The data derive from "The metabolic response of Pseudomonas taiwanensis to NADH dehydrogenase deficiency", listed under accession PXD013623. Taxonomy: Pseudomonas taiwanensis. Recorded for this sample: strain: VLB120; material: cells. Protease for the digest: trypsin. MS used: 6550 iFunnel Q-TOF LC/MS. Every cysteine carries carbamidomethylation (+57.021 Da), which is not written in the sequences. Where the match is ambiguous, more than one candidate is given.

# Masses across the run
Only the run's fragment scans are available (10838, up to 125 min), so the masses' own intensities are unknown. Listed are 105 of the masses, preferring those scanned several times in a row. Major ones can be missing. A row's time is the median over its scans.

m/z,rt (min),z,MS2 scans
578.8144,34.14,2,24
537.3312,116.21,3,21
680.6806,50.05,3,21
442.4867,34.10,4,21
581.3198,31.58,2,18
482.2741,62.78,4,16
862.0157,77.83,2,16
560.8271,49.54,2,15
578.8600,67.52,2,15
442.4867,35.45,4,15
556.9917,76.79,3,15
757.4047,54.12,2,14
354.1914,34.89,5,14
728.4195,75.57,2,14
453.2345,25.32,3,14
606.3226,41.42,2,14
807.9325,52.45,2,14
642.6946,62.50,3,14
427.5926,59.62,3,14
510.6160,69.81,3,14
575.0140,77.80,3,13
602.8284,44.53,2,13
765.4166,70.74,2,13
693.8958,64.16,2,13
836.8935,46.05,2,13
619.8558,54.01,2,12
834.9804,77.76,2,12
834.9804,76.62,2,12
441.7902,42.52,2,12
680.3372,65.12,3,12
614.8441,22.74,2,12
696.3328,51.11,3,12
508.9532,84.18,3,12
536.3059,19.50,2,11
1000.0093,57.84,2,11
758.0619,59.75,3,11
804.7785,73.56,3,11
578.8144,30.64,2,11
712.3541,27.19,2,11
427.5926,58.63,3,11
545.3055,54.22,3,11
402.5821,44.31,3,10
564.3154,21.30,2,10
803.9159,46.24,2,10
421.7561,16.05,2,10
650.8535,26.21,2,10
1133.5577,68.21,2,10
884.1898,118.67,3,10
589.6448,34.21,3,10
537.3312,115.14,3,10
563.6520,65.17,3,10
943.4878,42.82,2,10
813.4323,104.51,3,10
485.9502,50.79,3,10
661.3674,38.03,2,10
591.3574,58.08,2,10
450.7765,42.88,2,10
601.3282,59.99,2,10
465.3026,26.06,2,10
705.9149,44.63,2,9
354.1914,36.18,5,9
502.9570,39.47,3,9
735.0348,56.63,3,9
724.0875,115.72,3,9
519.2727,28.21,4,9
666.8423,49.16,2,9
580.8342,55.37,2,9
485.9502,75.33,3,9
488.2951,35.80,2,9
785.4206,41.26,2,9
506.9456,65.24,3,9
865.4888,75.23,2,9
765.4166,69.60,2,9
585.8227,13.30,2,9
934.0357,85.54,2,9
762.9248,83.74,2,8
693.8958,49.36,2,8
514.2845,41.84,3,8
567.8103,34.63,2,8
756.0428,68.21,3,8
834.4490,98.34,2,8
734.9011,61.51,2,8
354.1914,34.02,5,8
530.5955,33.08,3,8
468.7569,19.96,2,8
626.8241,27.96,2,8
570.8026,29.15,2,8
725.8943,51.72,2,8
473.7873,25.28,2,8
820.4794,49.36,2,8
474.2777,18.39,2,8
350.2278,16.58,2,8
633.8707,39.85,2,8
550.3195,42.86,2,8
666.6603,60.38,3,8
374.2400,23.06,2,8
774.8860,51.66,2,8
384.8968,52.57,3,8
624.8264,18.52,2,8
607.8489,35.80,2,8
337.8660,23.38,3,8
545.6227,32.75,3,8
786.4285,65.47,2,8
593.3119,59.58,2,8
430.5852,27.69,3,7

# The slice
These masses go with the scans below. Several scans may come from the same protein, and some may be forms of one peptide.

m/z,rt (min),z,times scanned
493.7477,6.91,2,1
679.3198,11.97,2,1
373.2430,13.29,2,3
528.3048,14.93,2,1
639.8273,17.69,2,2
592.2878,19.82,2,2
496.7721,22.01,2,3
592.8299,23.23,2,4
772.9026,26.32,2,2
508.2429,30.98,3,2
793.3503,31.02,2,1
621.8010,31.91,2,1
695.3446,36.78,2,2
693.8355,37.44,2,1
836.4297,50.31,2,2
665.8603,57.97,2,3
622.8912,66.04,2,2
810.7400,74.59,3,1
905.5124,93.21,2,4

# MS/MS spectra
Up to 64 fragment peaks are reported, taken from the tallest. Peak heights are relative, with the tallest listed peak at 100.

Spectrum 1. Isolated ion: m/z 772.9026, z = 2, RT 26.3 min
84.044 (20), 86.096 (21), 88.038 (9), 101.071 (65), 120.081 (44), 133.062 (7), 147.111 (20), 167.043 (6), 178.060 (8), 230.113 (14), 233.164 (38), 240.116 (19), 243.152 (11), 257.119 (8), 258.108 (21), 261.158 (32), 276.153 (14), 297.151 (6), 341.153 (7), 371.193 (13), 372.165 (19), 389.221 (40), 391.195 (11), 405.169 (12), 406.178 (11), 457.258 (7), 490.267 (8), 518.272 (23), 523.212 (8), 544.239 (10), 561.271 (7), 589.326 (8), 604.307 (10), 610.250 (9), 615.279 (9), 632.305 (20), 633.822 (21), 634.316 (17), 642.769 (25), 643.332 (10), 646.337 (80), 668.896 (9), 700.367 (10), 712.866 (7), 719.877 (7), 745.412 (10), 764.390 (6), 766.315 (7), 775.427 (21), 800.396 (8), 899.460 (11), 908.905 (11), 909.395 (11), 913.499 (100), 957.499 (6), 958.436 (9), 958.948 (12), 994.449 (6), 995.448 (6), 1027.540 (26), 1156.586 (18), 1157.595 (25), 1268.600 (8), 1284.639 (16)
Proposed sequence: FLQENPAVGAEIEK [confident, 99%]
Source protein: Protein RecA (recA, A0ABR6VB44)
Peak assignments:
m/z 84.044: imm. E-H2O
m/z 86.096: imm. L/I
m/z 101.071: imm. Q
m/z 120.081: imm. F
m/z 147.111: y1
m/z 230.113: internal QE-CO
m/z 233.164: a2
m/z 243.152: b2-H2O
m/z 258.108: internal QE
m/z 261.158: b2
m/z 276.153: y2
m/z 371.193: internal LQE
m/z 389.221: b3
m/z 457.258: y9++
m/z 518.272: y4
m/z 589.326: y5
m/z 604.307: a5
m/z 615.279: b5-NH3
m/z 632.305: b5
m/z 633.822: y12-H2O++
m/z 634.316: y12-NH3++
m/z 646.337: y6
m/z 745.412: y7
m/z 764.390: parent-NH3++
m/z 800.396: b7
m/z 899.460: b8
m/z 913.499: y9
m/z 1027.540: b10
m/z 1156.586: b11
m/z 1157.595: b11 isotope
m/z 1284.639: y12

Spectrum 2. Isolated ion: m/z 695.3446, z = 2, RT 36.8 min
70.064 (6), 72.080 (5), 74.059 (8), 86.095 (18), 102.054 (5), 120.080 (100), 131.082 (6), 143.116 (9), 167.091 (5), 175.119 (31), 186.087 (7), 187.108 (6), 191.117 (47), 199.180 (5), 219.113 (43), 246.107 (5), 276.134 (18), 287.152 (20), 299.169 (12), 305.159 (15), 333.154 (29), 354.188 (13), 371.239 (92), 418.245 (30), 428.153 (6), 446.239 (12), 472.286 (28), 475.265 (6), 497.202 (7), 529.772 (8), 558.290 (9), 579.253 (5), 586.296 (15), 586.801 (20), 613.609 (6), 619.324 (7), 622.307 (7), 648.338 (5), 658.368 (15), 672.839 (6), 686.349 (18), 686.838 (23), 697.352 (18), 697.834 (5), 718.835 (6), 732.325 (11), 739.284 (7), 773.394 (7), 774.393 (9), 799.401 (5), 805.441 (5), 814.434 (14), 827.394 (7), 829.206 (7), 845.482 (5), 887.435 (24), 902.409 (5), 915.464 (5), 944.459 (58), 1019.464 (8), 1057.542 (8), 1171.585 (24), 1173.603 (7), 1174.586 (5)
Proposed sequence: FAGGLGNDWTPVR [confident, 99%]
Source protein: Ribonucleoside-diphosphate reductase (HU747_11200, A0ABR6V8I6)
Peak assignments:
m/z 70.064: imm. P
m/z 72.080: imm. V
m/z 74.059: imm. T
m/z 86.095: imm. L/I
m/z 120.080: imm. F
m/z 175.119: y1
m/z 186.087: internal AGG
m/z 191.117: a2
m/z 219.113: b2
m/z 276.134: b3
m/z 299.169: internal AGGL
m/z 305.159: a4
m/z 333.154: b4
m/z 371.239: y3
m/z 418.245: a5
m/z 446.239: b5
m/z 472.286: y4
m/z 586.296: y11++
m/z 586.801: y11++ isotope
m/z 658.368: y5
m/z 686.349: parent-H2O++
m/z 686.838: parent-NH3++
m/z 732.325: b8
m/z 773.394: y6
m/z 887.435: y7
m/z 944.459: y8
m/z 1019.464: b10
m/z 1057.542: y9
m/z 1171.585: y11

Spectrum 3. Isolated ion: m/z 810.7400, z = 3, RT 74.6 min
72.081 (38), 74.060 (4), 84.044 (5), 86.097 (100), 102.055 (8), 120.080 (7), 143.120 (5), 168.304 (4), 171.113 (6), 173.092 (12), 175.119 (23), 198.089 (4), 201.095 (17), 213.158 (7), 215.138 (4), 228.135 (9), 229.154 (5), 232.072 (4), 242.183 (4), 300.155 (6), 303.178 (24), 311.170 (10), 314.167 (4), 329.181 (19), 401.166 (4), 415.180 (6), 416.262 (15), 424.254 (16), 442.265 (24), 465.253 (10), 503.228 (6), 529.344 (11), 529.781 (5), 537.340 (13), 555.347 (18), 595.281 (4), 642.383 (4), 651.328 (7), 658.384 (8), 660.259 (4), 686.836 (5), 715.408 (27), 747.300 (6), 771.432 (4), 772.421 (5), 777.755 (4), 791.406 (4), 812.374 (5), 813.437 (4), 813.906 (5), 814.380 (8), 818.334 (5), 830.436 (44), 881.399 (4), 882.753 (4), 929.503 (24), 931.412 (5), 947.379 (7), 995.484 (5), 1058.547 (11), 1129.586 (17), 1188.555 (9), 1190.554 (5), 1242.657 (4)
Proposed sequence: LNTIISEACEGLAEVDGELIQR [confident, 99%]
Source protein: Ribonucleoside-diphosphate reductase (HU747_11200, A0ABR6V8I6)
Peak assignments:
m/z 72.081: imm. V
m/z 74.060: imm. T
m/z 84.044: imm. E-H2O
m/z 86.097: imm. L/I
m/z 102.055: imm. E
m/z 171.113: internal GL
m/z 175.119: y1
m/z 215.138: internal TI
m/z 228.135: b2
m/z 300.155: internal EGL
m/z 303.178: y2
m/z 311.170: b3-H2O
m/z 329.181: b3
m/z 401.166: internal EVDG
m/z 415.180: internal AEVD
m/z 416.262: y3
m/z 424.254: b4-H2O
m/z 442.265: b4
m/z 465.253: y8++
m/z 529.344: y4
m/z 529.781: y9++
m/z 537.340: b5-H2O
m/z 555.347: b5
m/z 642.383: b6
m/z 658.384: y5
m/z 715.408: y6
m/z 771.432: b7
m/z 830.436: y7
m/z 929.503: y8
m/z 1058.547: y9
m/z 1129.586: y10
m/z 1188.555: b11
m/z 1242.657: y11

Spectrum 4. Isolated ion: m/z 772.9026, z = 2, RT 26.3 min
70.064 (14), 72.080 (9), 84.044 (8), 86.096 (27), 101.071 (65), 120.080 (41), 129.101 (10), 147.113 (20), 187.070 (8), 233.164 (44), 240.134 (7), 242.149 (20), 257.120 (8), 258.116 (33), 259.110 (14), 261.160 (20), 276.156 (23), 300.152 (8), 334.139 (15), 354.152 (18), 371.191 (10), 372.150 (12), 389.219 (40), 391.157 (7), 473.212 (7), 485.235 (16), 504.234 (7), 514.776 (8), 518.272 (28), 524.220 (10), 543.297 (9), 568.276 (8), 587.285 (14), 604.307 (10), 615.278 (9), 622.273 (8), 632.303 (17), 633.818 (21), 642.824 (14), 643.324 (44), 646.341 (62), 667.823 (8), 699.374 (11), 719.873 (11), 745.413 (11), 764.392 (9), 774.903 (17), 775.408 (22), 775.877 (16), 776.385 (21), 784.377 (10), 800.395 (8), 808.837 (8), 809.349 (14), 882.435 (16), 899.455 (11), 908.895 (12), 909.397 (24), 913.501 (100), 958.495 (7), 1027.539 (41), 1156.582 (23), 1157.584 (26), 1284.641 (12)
Same precursor as scan 1 and at about the same time. Recurring here: that scan's b10, b11, y1, y2, y6, y7, y9 and y12.
Proposed sequence: FLQENPAVGAEIEK [confident, 99%]
Source protein: Protein RecA (recA, A0ABR6VB44)
Peak assignments:
m/z 70.064: imm. P
m/z 72.080: imm. V
m/z 84.044: imm. E-H2O
m/z 86.096: imm. L/I
m/z 101.071: imm. Q
m/z 120.080: imm. F
m/z 129.101: y1-H2O
m/z 147.113: y1
m/z 233.164: a2
m/z 242.149: internal LQ
m/z 261.160: b2
m/z 276.156: y2
m/z 371.191: internal LQE
m/z 372.150: internal QEN
m/z 389.219: b3
m/z 485.235: internal LQEN
m/z 604.307: a5
m/z 615.278: b5-NH3
m/z 632.303: b5
m/z 633.818: y12-H2O++
m/z 642.824: y12++
m/z 646.341: y6
m/z 699.374: y13++
m/z 745.413: y7
m/z 764.392: parent-NH3++
m/z 800.395: b7
m/z 882.435: b8-NH3
m/z 899.455: b8
m/z 913.501: y9
m/z 1027.539: b10
m/z 1156.582: b11
m/z 1157.584: b11 isotope
m/z 1284.641: y12

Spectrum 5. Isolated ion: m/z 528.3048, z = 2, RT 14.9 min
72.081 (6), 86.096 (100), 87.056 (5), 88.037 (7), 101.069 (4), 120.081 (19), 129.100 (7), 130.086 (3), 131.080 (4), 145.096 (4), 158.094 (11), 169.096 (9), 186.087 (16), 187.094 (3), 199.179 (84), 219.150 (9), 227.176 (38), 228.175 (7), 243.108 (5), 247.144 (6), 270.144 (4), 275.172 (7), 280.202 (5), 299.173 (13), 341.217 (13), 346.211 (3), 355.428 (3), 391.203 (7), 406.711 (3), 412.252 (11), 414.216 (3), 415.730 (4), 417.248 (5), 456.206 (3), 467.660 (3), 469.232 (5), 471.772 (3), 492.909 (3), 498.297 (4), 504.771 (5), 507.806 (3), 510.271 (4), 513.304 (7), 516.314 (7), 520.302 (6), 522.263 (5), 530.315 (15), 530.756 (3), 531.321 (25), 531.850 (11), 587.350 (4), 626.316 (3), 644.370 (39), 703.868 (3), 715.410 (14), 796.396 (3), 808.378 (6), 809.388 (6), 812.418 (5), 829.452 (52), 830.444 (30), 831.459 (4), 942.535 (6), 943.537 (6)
Proposed sequence: LLNAGAVAAAGK [probable, 90%]
Source protein: Protein RecA (recA, A0ABR6VB44)
Peak assignments:
m/z 72.081: imm. V
m/z 86.096: imm. L/I
m/z 87.056: imm. N
m/z 130.086: y1-NH3
m/z 158.094: internal NA-CO
m/z 186.087: internal NA
m/z 199.179: a2
m/z 227.176: b2
m/z 243.108: internal NAG
m/z 275.172: y3
m/z 299.173: internal LNA
m/z 341.217: b3
m/z 346.211: y4
m/z 406.711: y10-NH3++
m/z 412.252: b4
m/z 417.248: y5
m/z 471.772: y11++
m/z 516.314: y6
m/z 587.350: y7
m/z 644.370: y8
m/z 715.410: y9
m/z 812.418: y10-NH3
m/z 829.452: y10
m/z 942.535: y11
m/z 943.537: y11 isotope

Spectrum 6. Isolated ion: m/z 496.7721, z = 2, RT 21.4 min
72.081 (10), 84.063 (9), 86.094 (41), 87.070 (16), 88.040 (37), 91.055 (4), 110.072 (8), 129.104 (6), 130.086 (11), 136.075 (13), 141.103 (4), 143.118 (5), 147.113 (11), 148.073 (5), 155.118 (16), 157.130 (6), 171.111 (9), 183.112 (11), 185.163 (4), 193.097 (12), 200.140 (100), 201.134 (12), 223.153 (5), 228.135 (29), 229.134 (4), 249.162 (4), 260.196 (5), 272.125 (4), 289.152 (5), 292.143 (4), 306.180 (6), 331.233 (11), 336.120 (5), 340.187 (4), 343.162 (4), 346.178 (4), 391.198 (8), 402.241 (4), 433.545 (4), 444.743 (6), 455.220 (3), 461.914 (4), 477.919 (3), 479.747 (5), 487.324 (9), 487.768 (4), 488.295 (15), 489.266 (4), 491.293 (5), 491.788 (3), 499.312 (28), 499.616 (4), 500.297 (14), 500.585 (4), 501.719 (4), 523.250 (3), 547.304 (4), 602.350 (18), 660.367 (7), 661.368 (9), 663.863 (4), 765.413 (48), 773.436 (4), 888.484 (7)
Proposed sequence: NLYDGVAIK [confident, 99%]
Source protein: Ribonucleoside-diphosphate reductase (HU747_11200, A0ABR6V8I6)
Peak assignments:
m/z 72.081: imm. V
m/z 86.094: imm. L/I
m/z 88.040: imm. D
m/z 129.104: y1-H2O
m/z 130.086: y1-NH3
m/z 136.075: imm. Y
m/z 143.118: internal VA-CO
m/z 147.113: y1
m/z 171.111: internal VA
m/z 200.140: a2
m/z 228.135: b2
m/z 260.196: y2
m/z 272.125: internal DGV
m/z 331.233: y3
m/z 336.120: internal YDG
m/z 343.162: internal DGVA
m/z 391.198: b3
m/z 487.324: y5
m/z 487.768: parent-H2O++
m/z 602.350: y6
m/z 765.413: y7

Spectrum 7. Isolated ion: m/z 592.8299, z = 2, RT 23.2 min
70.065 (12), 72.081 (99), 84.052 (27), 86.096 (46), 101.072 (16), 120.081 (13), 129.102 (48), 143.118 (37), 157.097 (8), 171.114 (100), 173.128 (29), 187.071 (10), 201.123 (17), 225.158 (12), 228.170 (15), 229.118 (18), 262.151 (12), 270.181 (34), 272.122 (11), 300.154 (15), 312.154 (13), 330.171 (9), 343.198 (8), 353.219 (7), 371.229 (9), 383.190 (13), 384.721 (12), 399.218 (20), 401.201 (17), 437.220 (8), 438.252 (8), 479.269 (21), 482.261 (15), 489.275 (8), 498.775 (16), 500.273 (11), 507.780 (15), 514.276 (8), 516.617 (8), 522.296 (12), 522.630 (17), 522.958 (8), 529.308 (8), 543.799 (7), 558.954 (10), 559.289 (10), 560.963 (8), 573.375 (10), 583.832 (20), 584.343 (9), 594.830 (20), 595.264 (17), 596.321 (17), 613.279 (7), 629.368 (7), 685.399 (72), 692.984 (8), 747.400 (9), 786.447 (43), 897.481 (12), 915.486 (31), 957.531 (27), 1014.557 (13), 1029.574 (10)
Proposed sequence: VAVETPVNLSR [confident, 99%]
Source protein: Chaperone protein DnaJ (dnaJ, A0ABR6V354)
Peak assignments:
m/z 70.065: imm. P
m/z 72.081: imm. V
m/z 86.096: imm. L/I
m/z 143.118: a2
m/z 171.114: b2
m/z 173.128: internal LS-CO
m/z 201.123: internal LS
m/z 229.118: internal VE
m/z 262.151: y2
m/z 270.181: b3
m/z 300.154: internal AVE
m/z 343.198: y6++
m/z 371.229: a4
m/z 384.721: y7-H2O++
m/z 399.218: b4
m/z 401.201: internal AVET
m/z 482.261: b5-H2O
m/z 489.275: y4
m/z 498.775: y9-H2O++
m/z 500.273: b5
m/z 507.780: y9++
m/z 583.832: parent-H2O++
m/z 685.399: y6
m/z 786.447: y7
m/z 897.481: y8-H2O
m/z 915.486: y8
m/z 1014.557: y9

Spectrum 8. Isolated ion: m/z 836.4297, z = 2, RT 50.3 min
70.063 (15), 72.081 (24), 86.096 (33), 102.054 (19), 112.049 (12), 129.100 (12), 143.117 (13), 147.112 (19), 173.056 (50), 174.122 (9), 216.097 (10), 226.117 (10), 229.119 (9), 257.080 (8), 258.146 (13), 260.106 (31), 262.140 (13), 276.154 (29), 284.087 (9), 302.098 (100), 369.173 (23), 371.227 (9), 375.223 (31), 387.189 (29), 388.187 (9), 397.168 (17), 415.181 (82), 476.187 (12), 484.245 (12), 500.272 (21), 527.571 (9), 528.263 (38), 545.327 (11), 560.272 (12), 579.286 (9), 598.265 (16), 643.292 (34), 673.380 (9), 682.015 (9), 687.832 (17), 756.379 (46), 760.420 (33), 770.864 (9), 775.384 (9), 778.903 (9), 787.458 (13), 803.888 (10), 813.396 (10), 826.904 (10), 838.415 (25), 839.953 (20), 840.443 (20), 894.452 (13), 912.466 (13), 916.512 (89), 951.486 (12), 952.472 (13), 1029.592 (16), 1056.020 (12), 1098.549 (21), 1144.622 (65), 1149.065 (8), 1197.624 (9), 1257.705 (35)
Proposed sequence: N[Deamidated]GEIIDLGVSQGLVEK [probable, 90%]
Source protein: Protein RecA (recA, A0ABR6VB44)
Peak assignments:
m/z 72.081: imm. V
m/z 86.096: imm. L/I
m/z 102.054: imm. E
m/z 129.100: y1-H2O
m/z 147.112: y1
m/z 173.056: b2
m/z 216.097: internal SQ
m/z 229.119: internal ID
m/z 258.146: y2-H2O
m/z 276.154: y2
m/z 284.087: b3-H2O
m/z 302.098: b3
m/z 375.223: y3
m/z 387.189: a4
m/z 397.168: b4-H2O
m/z 415.181: b4
m/z 500.272: a5
m/z 528.263: b5
m/z 545.327: y5
m/z 643.292: b6
m/z 673.380: y6
m/z 756.379: b7
m/z 760.420: y7
m/z 813.396: b8
m/z 894.452: b9-H2O
m/z 912.466: b9
m/z 916.512: y9
m/z 1029.592: y10
m/z 1144.622: y11
m/z 1257.705: y12

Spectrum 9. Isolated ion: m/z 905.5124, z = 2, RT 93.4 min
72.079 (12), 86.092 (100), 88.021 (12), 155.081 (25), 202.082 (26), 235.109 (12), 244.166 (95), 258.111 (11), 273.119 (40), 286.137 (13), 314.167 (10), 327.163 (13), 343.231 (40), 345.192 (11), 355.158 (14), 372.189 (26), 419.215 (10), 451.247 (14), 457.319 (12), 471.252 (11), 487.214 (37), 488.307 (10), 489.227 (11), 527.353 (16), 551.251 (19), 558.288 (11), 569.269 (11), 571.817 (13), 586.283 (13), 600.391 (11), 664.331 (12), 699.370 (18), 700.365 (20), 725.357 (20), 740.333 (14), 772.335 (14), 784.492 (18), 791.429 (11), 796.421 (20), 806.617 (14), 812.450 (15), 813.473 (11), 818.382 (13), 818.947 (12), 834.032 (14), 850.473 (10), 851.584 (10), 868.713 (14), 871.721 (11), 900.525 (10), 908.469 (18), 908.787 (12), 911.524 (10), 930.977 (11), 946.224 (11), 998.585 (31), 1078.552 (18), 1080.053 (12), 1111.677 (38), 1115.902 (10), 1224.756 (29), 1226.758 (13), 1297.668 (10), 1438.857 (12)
Proposed sequence: SNAVDVIIVDSVAALVPK [confident, 99%]
Source protein: Protein RecA (recA, A0ABR6VB44)
Peak assignments:
m/z 72.079: imm. V
m/z 202.082: b2
m/z 244.166: y2
m/z 273.119: b3
m/z 286.137: internal AVD
m/z 343.231: y3
m/z 355.158: b4-NH3
m/z 372.189: b4
m/z 487.214: b5
m/z 527.353: y5
m/z 558.288: a6
m/z 586.283: b6
m/z 699.370: b7
m/z 784.492: y8
m/z 812.450: b8
m/z 911.524: b9
m/z 998.585: y10
m/z 1111.677: y11
m/z 1224.756: y12
m/z 1438.857: y14

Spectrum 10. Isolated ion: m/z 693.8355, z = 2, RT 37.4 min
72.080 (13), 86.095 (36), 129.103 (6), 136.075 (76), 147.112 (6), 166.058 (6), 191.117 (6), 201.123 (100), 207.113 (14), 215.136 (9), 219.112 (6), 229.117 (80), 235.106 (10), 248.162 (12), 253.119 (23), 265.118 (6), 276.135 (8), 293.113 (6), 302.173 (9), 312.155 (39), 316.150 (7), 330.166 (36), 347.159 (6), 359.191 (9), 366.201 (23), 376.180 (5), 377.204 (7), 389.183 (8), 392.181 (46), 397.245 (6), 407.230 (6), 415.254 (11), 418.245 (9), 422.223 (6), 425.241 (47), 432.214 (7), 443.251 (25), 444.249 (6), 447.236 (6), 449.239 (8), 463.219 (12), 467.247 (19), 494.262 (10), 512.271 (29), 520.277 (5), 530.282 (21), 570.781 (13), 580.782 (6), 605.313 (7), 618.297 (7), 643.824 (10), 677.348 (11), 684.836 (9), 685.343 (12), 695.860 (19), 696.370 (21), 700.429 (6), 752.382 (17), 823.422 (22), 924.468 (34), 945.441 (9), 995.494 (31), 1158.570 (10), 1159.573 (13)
Proposed sequence: DLYATAFEVETK [confident, 99%]
Source protein: Ribonucleoside-diphosphate reductase (HU747_11200, A0ABR6V8I6)
Peak assignments:
m/z 72.080: imm. V
m/z 86.095: imm. L/I
m/z 129.103: y1-H2O
m/z 136.075: imm. Y
m/z 147.112: y1
m/z 191.117: internal AF-CO
m/z 201.123: a2
m/z 207.113: internal YA-CO
m/z 219.112: internal AF
m/z 229.117: b2
m/z 235.106: internal YA
m/z 248.162: y2
m/z 312.155: internal VET-H2O
m/z 330.166: internal VET
m/z 359.191: y3-H2O
m/z 377.204: y3
m/z 392.181: b3
m/z 449.239: internal LYAT
m/z 463.219: b4
m/z 570.781: y10-H2O++
m/z 605.313: y5
m/z 684.836: parent-H2O++
m/z 685.343: parent-H2O++ isotope
m/z 752.382: y6
m/z 823.422: y7
m/z 924.468: y8
m/z 995.494: y9
m/z 1158.570: y10
m/z 1159.573: y10 isotope

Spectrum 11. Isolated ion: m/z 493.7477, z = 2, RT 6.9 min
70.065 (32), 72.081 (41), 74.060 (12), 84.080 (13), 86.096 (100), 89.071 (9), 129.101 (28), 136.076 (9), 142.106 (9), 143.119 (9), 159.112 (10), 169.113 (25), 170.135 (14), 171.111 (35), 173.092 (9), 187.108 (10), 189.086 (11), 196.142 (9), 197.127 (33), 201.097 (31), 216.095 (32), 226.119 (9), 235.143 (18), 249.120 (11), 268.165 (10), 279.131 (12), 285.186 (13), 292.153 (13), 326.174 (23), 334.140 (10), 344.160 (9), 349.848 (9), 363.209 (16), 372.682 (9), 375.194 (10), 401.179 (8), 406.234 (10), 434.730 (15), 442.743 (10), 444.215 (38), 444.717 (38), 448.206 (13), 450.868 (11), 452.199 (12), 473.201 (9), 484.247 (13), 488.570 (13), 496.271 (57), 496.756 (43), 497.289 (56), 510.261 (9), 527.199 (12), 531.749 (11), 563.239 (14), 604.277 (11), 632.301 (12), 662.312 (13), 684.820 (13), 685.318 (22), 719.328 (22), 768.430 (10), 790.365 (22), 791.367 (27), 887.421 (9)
Proposed sequence: VPAGVDTGDR [confident, 99%]
Source protein: Chaperone protein DnaJ (dnaJ, A0ABR6V354)
Peak assignments:
m/z 70.065: imm. P
m/z 72.081: imm. V
m/z 74.060: imm. T
m/z 197.127: b2
m/z 226.119: internal PAG
m/z 268.165: b3
m/z 444.215: y9++
m/z 444.717: y9++ isotope
m/z 448.206: y4
m/z 563.239: y5
m/z 662.312: y6
m/z 719.328: y7
m/z 790.365: y8
m/z 887.421: y9

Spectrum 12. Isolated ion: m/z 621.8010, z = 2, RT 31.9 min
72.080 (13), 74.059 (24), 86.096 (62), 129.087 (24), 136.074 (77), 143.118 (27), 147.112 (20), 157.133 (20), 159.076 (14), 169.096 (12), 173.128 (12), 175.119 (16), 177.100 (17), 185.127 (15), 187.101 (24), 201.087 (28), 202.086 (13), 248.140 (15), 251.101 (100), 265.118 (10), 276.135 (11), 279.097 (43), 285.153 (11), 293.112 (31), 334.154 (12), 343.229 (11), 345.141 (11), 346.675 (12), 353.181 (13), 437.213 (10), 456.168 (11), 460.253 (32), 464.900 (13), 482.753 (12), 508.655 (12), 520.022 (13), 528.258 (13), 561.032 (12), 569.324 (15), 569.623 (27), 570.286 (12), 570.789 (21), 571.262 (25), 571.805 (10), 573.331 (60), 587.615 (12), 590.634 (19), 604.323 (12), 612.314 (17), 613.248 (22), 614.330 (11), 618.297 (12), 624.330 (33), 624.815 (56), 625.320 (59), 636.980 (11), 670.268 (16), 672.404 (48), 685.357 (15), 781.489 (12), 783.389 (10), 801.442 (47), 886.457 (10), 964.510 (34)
Proposed sequence: DYYEVLGVER [confident, 99%]
Source protein: Chaperone protein DnaJ (dnaJ, A0ABR6V354)
Peak assignments:
m/z 72.080: imm. V
m/z 86.096: imm. L/I
m/z 136.074: imm. Y
m/z 175.119: y1
m/z 251.101: a2
m/z 279.097: b2
m/z 460.253: y4
m/z 482.753: y8++
m/z 573.331: y5
m/z 670.268: b5
m/z 672.404: y6
m/z 801.442: y7
m/z 964.510: y8

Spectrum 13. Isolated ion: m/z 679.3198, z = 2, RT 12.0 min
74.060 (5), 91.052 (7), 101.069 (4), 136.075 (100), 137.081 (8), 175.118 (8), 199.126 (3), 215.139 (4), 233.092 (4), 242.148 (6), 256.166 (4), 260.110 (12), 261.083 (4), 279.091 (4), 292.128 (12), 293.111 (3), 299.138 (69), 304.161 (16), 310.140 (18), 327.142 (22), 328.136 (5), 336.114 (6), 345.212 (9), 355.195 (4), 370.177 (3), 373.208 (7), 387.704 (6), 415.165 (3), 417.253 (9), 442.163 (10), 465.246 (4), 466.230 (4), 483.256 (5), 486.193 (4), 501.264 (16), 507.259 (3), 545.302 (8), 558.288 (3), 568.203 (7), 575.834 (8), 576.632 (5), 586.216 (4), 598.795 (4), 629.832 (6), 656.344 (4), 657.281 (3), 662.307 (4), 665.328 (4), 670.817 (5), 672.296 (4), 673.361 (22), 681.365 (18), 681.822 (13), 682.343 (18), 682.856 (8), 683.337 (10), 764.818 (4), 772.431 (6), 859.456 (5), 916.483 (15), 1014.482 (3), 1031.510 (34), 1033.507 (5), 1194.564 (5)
Proposed sequence: YYDGSVQQIER [confident, 99%]
Source protein: Ribonucleoside-diphosphate reductase (HU747_11200, A0ABR6V8I6)
Peak assignments:
m/z 101.069: imm. Q
m/z 136.075: imm. Y
m/z 175.118: y1
m/z 242.148: internal QI
m/z 299.138: a2
m/z 304.161: y2
m/z 417.253: y3
m/z 442.163: b3
m/z 507.259: y9-H2O++
m/z 545.302: y4
m/z 568.203: b5-H2O
m/z 586.216: b5
m/z 656.344: y5-NH3
m/z 670.817: parent-NH3++
m/z 673.361: y5
m/z 772.431: y6
m/z 859.456: y7
m/z 916.483: y8
m/z 1014.482: y9-NH3
m/z 1031.510: y9
m/z 1194.564: y10

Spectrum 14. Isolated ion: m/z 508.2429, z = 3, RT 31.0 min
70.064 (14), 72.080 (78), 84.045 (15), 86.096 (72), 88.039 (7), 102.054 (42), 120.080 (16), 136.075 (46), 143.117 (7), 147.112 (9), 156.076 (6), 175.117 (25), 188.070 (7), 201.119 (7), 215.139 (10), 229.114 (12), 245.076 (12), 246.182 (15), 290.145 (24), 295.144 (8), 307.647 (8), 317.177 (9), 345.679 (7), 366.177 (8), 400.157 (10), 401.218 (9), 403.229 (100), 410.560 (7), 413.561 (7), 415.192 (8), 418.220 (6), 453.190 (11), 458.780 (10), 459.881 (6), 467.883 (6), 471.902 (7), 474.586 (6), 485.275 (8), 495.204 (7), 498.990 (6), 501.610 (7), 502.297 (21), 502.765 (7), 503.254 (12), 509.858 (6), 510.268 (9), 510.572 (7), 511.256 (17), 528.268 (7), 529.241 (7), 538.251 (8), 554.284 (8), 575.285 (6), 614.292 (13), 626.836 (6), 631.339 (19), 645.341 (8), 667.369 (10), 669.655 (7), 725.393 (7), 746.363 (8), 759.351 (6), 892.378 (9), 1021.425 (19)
Proposed sequence: FDHLTYDEVLDR [confident, 99%]
Source protein: Uridylate kinase (pyrH, A0ABR6V527)
Peak assignments:
m/z 72.080: imm. V
m/z 84.045: imm. E-H2O
m/z 86.096: imm. L/I
m/z 88.039: imm. D
m/z 102.054: imm. E
m/z 120.080: imm. F
m/z 136.075: imm. Y
m/z 175.117: y1
m/z 215.139: internal LT
m/z 245.076: internal DE
m/z 290.145: y2
m/z 307.647: b5++
m/z 366.177: internal DHL
m/z 400.157: b3
m/z 403.229: y3
m/z 485.275: y4-NH3
m/z 502.297: y4
m/z 614.292: b5
m/z 631.339: y5
m/z 746.363: y6
m/z 759.351: b6-H2O
m/z 892.378: b7
m/z 1021.425: b8

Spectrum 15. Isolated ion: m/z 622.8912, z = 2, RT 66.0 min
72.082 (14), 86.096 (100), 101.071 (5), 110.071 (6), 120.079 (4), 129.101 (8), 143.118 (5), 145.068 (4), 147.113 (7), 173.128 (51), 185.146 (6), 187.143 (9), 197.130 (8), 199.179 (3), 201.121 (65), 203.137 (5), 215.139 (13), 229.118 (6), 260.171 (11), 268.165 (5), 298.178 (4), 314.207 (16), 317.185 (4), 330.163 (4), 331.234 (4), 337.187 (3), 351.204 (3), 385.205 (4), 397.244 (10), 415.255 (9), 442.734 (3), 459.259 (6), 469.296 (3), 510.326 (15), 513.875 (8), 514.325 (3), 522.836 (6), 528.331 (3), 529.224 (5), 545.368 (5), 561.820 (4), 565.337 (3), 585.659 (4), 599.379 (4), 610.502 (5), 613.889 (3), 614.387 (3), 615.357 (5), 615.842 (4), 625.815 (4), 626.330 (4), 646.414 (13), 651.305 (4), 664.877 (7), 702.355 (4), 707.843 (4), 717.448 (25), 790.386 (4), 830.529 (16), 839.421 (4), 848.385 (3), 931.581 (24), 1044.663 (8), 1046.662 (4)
Proposed sequence: SLITLATLTALK [confident, 99%]
Source protein: Carboxymuconolactone decarboxylase family protein (HU747_07245, A0ABR6V4T6)
Peak assignments:
m/z 86.096: imm. L/I
m/z 129.101: y1-H2O
m/z 147.113: y1
m/z 173.128: a2
m/z 187.143: internal IT-CO
m/z 197.130: internal IT-H2O
m/z 201.121: b2
m/z 215.139: internal IT
m/z 314.207: b3
m/z 331.234: y3
m/z 397.244: b4-H2O
m/z 415.255: b4
m/z 510.326: b5-H2O
m/z 514.325: y10-NH3++
m/z 522.836: y10++
m/z 528.331: b5
m/z 545.368: y5
m/z 599.379: b6
m/z 613.889: parent-H2O++
m/z 614.387: parent-NH3++
m/z 646.414: y6
m/z 717.448: y7
m/z 830.529: y8
m/z 931.581: y9
m/z 1044.663: y10

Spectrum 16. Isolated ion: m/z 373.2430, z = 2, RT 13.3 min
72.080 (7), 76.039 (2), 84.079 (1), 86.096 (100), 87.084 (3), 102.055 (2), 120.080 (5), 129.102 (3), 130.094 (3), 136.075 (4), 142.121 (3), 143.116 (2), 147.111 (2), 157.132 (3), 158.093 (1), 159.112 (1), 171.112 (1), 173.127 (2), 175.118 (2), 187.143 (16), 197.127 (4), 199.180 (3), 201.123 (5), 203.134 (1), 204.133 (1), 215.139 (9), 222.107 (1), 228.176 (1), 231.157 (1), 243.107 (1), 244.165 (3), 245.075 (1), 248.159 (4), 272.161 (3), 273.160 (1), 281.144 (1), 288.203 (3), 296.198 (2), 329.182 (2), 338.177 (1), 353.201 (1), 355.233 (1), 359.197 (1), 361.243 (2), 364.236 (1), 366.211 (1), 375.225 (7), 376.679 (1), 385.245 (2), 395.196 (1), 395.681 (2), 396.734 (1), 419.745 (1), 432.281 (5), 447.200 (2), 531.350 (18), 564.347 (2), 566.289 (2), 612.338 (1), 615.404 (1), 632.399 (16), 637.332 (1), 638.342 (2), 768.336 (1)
Proposed sequence: ITVAITK [confident, 99%]
Source protein: Ribonucleoside-diphosphate reductase (HU747_11200, A0ABR6V8I6)
Peak assignments:
m/z 72.080: imm. V
m/z 84.079: imm. K-NH3
m/z 86.096: imm. L/I
m/z 129.102: y1-H2O
m/z 143.116: internal VA-CO
m/z 147.111: y1
m/z 171.112: internal VA
m/z 173.127: internal TV-CO
m/z 187.143: a2
m/z 197.127: b2-H2O
m/z 201.123: internal TV
m/z 215.139: b2
m/z 248.159: y2
m/z 272.161: internal TVA
m/z 296.198: b3-H2O
m/z 361.243: y3
m/z 364.236: parent-H2O++
m/z 385.245: b4
m/z 432.281: y4
m/z 531.350: y5
m/z 632.399: y6

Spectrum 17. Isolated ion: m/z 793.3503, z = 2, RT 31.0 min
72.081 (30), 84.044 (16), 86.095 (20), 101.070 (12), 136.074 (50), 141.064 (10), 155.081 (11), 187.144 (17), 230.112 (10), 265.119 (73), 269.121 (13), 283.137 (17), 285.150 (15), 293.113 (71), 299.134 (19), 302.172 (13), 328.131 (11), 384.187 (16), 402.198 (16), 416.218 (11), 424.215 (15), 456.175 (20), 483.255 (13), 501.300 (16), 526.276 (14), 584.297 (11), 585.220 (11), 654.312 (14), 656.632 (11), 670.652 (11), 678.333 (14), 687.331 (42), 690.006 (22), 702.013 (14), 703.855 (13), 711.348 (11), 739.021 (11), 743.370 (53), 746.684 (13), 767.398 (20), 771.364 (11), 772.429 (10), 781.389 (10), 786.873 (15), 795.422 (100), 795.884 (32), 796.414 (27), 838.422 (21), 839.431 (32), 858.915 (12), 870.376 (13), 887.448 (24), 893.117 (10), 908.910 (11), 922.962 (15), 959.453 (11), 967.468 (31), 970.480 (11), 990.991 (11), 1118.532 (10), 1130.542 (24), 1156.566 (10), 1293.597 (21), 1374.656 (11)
Proposed sequence: YEYYEALTEYNK [confident, 99%]
Source protein: Ribonucleoside-diphosphate reductase (HU747_11200, A0ABR6V8I6)
Peak assignments:
m/z 84.044: imm. E-H2O
m/z 86.095: imm. L/I
m/z 136.074: imm. Y
m/z 265.119: a2
m/z 293.113: b2
m/z 424.215: y3
m/z 456.175: b3
m/z 585.220: internal EYYE
m/z 654.312: y5
m/z 767.398: y6
m/z 838.422: y7
m/z 967.468: y8
m/z 1130.542: y9
m/z 1293.597: y10

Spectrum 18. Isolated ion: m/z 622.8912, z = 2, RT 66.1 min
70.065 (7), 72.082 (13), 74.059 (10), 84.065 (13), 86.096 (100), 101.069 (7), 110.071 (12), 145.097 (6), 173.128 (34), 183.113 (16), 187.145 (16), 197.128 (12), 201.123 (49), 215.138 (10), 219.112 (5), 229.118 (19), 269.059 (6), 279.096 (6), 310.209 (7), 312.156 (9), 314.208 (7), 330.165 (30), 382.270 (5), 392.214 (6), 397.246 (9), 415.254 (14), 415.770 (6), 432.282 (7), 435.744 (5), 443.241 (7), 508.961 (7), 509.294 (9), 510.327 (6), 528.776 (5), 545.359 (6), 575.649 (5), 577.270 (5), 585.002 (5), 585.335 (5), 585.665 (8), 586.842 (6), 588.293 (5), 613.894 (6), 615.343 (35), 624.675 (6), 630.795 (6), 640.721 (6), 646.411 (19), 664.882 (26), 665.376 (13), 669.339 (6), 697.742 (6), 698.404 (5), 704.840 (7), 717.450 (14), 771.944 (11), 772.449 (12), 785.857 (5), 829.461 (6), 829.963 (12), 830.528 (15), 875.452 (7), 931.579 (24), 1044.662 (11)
Same precursor as scan 15 and at about the same time. Recurring here: scan 15's b3, b4, y5, y6, y7, y8, y9 and y10.
Proposed sequence: SLITLATLTALK [confident, 99%]
Source protein: Carboxymuconolactone decarboxylase family protein (HU747_07245, A0ABR6V4T6)
Peak assignments:
m/z 74.059: imm. T
m/z 86.096: imm. L/I
m/z 173.128: a2
m/z 183.113: b2-H2O
m/z 187.145: internal IT-CO
m/z 197.128: internal IT-H2O
m/z 201.123: b2
m/z 215.138: internal IT
m/z 314.208: b3
m/z 397.246: b4-H2O
m/z 415.254: b4
m/z 415.770: y8++
m/z 432.282: y4
m/z 510.327: b5-H2O
m/z 545.359: y5
m/z 613.894: parent-H2O++
m/z 646.411: y6
m/z 717.450: y7
m/z 830.528: y8
m/z 931.579: y9
m/z 1044.662: y10

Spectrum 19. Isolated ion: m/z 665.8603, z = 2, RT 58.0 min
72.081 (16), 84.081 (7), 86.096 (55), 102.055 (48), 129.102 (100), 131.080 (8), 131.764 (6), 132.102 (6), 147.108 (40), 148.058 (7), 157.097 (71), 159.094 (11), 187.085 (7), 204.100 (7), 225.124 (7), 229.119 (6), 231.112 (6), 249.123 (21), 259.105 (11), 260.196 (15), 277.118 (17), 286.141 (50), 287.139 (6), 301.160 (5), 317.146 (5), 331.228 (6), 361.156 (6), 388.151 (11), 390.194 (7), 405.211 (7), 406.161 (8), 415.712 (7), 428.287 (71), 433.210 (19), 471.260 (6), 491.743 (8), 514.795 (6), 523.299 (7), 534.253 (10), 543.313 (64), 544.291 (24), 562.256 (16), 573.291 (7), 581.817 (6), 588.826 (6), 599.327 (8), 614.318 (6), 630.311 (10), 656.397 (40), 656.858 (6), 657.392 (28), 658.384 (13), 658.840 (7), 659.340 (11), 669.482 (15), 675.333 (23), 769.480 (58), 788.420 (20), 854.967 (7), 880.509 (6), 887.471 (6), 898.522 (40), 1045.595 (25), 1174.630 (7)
Proposed sequence: GVEFELLDPALK [confident, 99%]
Source protein: Ribonucleoside-diphosphate reductase (HU747_11200, A0ABR6V8I6)
Peak assignments:
m/z 72.081: imm. V
m/z 84.081: imm. K-NH3
m/z 86.096: imm. L/I
m/z 102.055: imm. E
m/z 129.102: a2
m/z 157.097: b2
m/z 229.119: internal VE
m/z 249.123: internal EF-CO
m/z 259.105: internal EF-H2O
m/z 260.196: y2
m/z 277.118: internal EF
m/z 286.141: b3
m/z 331.228: y3
m/z 388.151: internal EFE-H2O
m/z 405.211: a4
m/z 406.161: internal EFE
m/z 428.287: y4
m/z 433.210: b4
m/z 523.299: y9++
m/z 534.253: a5
m/z 543.313: y5
m/z 562.256: b5
m/z 656.397: y6
m/z 656.858: parent-H2O++
m/z 675.333: b6
m/z 769.480: y7
m/z 788.420: b7
m/z 880.509: y8-H2O
m/z 898.522: y8
m/z 1045.595: y9
m/z 1174.630: y10

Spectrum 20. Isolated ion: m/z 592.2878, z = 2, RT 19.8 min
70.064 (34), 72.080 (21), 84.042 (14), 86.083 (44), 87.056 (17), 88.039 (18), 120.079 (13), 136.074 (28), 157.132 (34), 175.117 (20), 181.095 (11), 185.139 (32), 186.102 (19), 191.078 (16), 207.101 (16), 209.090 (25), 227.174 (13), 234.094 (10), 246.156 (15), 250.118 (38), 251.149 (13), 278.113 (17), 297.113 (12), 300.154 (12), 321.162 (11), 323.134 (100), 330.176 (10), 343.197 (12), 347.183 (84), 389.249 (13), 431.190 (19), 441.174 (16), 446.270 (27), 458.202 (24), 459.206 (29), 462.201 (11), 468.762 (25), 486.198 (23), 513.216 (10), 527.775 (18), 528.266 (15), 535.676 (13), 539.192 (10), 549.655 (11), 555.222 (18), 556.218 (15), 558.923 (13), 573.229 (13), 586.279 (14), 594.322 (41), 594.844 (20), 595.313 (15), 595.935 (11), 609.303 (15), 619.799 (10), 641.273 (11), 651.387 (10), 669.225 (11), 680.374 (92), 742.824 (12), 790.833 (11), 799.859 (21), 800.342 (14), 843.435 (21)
Proposed sequence: EPNYSFVTAR [confident, 99%]
Source protein: Ribonucleoside-diphosphate reductase (HU747_11200, A0ABR6V8I6)
Peak assignments:
m/z 70.064: imm. P
m/z 72.080: imm. V
m/z 87.056: imm. N
m/z 120.079: imm. F
m/z 136.074: imm. Y
m/z 175.117: y1
m/z 209.090: b2-H2O
m/z 246.156: y2
m/z 323.134: b3-H2O
m/z 330.176: y3-NH3
m/z 446.270: y4
m/z 462.201: internal PNYS
m/z 486.198: b4-H2O
m/z 527.775: y9++
m/z 573.229: b5-H2O
m/z 680.374: y6
m/z 843.435: y7

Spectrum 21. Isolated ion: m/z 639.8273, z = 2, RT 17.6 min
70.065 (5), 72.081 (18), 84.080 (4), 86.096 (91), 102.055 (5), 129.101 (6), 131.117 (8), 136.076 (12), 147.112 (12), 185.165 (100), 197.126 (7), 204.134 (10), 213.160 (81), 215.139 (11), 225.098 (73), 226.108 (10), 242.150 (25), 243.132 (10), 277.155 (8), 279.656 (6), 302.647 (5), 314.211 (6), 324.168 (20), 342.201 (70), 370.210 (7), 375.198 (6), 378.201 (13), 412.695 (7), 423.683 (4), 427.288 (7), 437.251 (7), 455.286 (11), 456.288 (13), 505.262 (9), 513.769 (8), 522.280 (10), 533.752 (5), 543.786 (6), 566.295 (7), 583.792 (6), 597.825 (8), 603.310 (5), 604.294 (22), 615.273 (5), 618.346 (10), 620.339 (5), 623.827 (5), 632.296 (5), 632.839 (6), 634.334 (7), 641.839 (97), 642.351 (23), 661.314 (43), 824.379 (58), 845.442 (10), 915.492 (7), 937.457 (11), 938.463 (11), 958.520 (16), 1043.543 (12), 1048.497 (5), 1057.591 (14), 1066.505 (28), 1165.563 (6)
Proposed sequence: IVEIYGPESSGK [confident, 99%]
Source protein: Protein RecA (recA, A0ABR6VB44)
Peak assignments:
m/z 70.065: imm. P
m/z 72.081: imm. V
m/z 84.080: imm. K-NH3
m/z 86.096: imm. L/I
m/z 102.055: imm. E
m/z 129.101: y1-H2O
m/z 136.076: imm. Y
m/z 147.112: y1
m/z 185.165: a2
m/z 204.134: y2
m/z 213.160: b2
m/z 215.139: internal EI-CO
m/z 243.132: internal EI
m/z 277.155: internal IY
m/z 302.647: y6++
m/z 314.211: a3
m/z 342.201: b3
m/z 378.201: y4
m/z 412.695: y8++
m/z 427.288: a4
m/z 455.286: b4
m/z 505.262: internal VEIY
m/z 533.752: y10++
m/z 604.294: y6
m/z 618.346: b5
m/z 661.314: y7
m/z 824.379: y8
m/z 937.457: y9
m/z 938.463: y9 isotope
m/z 1048.497: y10-H2O
m/z 1066.505: y10
m/z 1165.563: y11

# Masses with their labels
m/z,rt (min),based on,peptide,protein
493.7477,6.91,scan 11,VPAGVDTGDR,dnaJ
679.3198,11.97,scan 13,YYDGSVQQIER,Ribonucleoside-diphosphate reductase (A0ABR6V8I6)
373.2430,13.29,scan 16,ITVAITK,Ribonucleoside-diphosphate reductase (A0ABR6V8I6)
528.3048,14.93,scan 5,LLNAGAVAAAGK,recA
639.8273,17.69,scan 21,IVEIYGPESSGK,recA
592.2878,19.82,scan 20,EPNYSFVTAR,Ribonucleoside-diphosphate reductase (A0ABR6V8I6)
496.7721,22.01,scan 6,NLYDGVAIK,Ribonucleoside-diphosphate reductase (A0ABR6V8I6)
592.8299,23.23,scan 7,VAVETPVNLSR,dnaJ
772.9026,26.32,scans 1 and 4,FLQENPAVGAEIEK,recA
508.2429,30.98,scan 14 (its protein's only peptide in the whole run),FDHLTYDEVLDR,pyrH (rests on one peptide)
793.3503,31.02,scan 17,YEYYEALTEYNK,Ribonucleoside-diphosphate reductase (A0ABR6V8I6)
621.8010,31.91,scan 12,DYYEVLGVER,dnaJ
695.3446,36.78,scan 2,FAGGLGNDWTPVR,Ribonucleoside-diphosphate reductase (A0ABR6V8I6)
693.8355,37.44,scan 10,DLYATAFEVETK,Ribonucleoside-diphosphate reductase (A0ABR6V8I6)
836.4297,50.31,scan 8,N[Deamidated]GEIIDLGVSQGLVEK,recA
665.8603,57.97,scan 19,GVEFELLDPALK,Ribonucleoside-diphosphate reductase (A0ABR6V8I6)
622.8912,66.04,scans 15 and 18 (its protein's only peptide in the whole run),SLITLATLTALK,Carboxymuconolactone decarboxylase family protein (A0ABR6V4T6) (rests on one peptide)
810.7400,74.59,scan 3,LNTIISEACEGLAEVDGELIQR,Ribonucleoside-diphosphate reductase (A0ABR6V8I6)
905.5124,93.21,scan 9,SNAVDVIIVDSVAALVPK,recA

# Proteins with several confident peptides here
- Scans 1, 4, 5, 8, 9 and 21: 5 peptides of Protein RecA (recA, A0ABR6VB44). These scans cover residues 60-71, 134-151, 270-285, 307-320 and 326-337 of its 355 residues.
- Scans 2, 3, 6, 10, 13, 16, 17, 19 and 20: 9 peptides of Ribonucleoside-diphosphate reductase (HU747_11200, A0ABR6V8I6). These scans cover residues 49-55, 165-186, 191-199, 216-225, 265-276, 398-410, 524-535, 829-839 and 846-857 of its 959 residues.
- Scans 7, 11 and 12: 3 peptides of Chaperone protein DnaJ (dnaJ, A0ABR6V354). These scans cover residues 5-14, 219-228 and 328-338 of its 375 residues.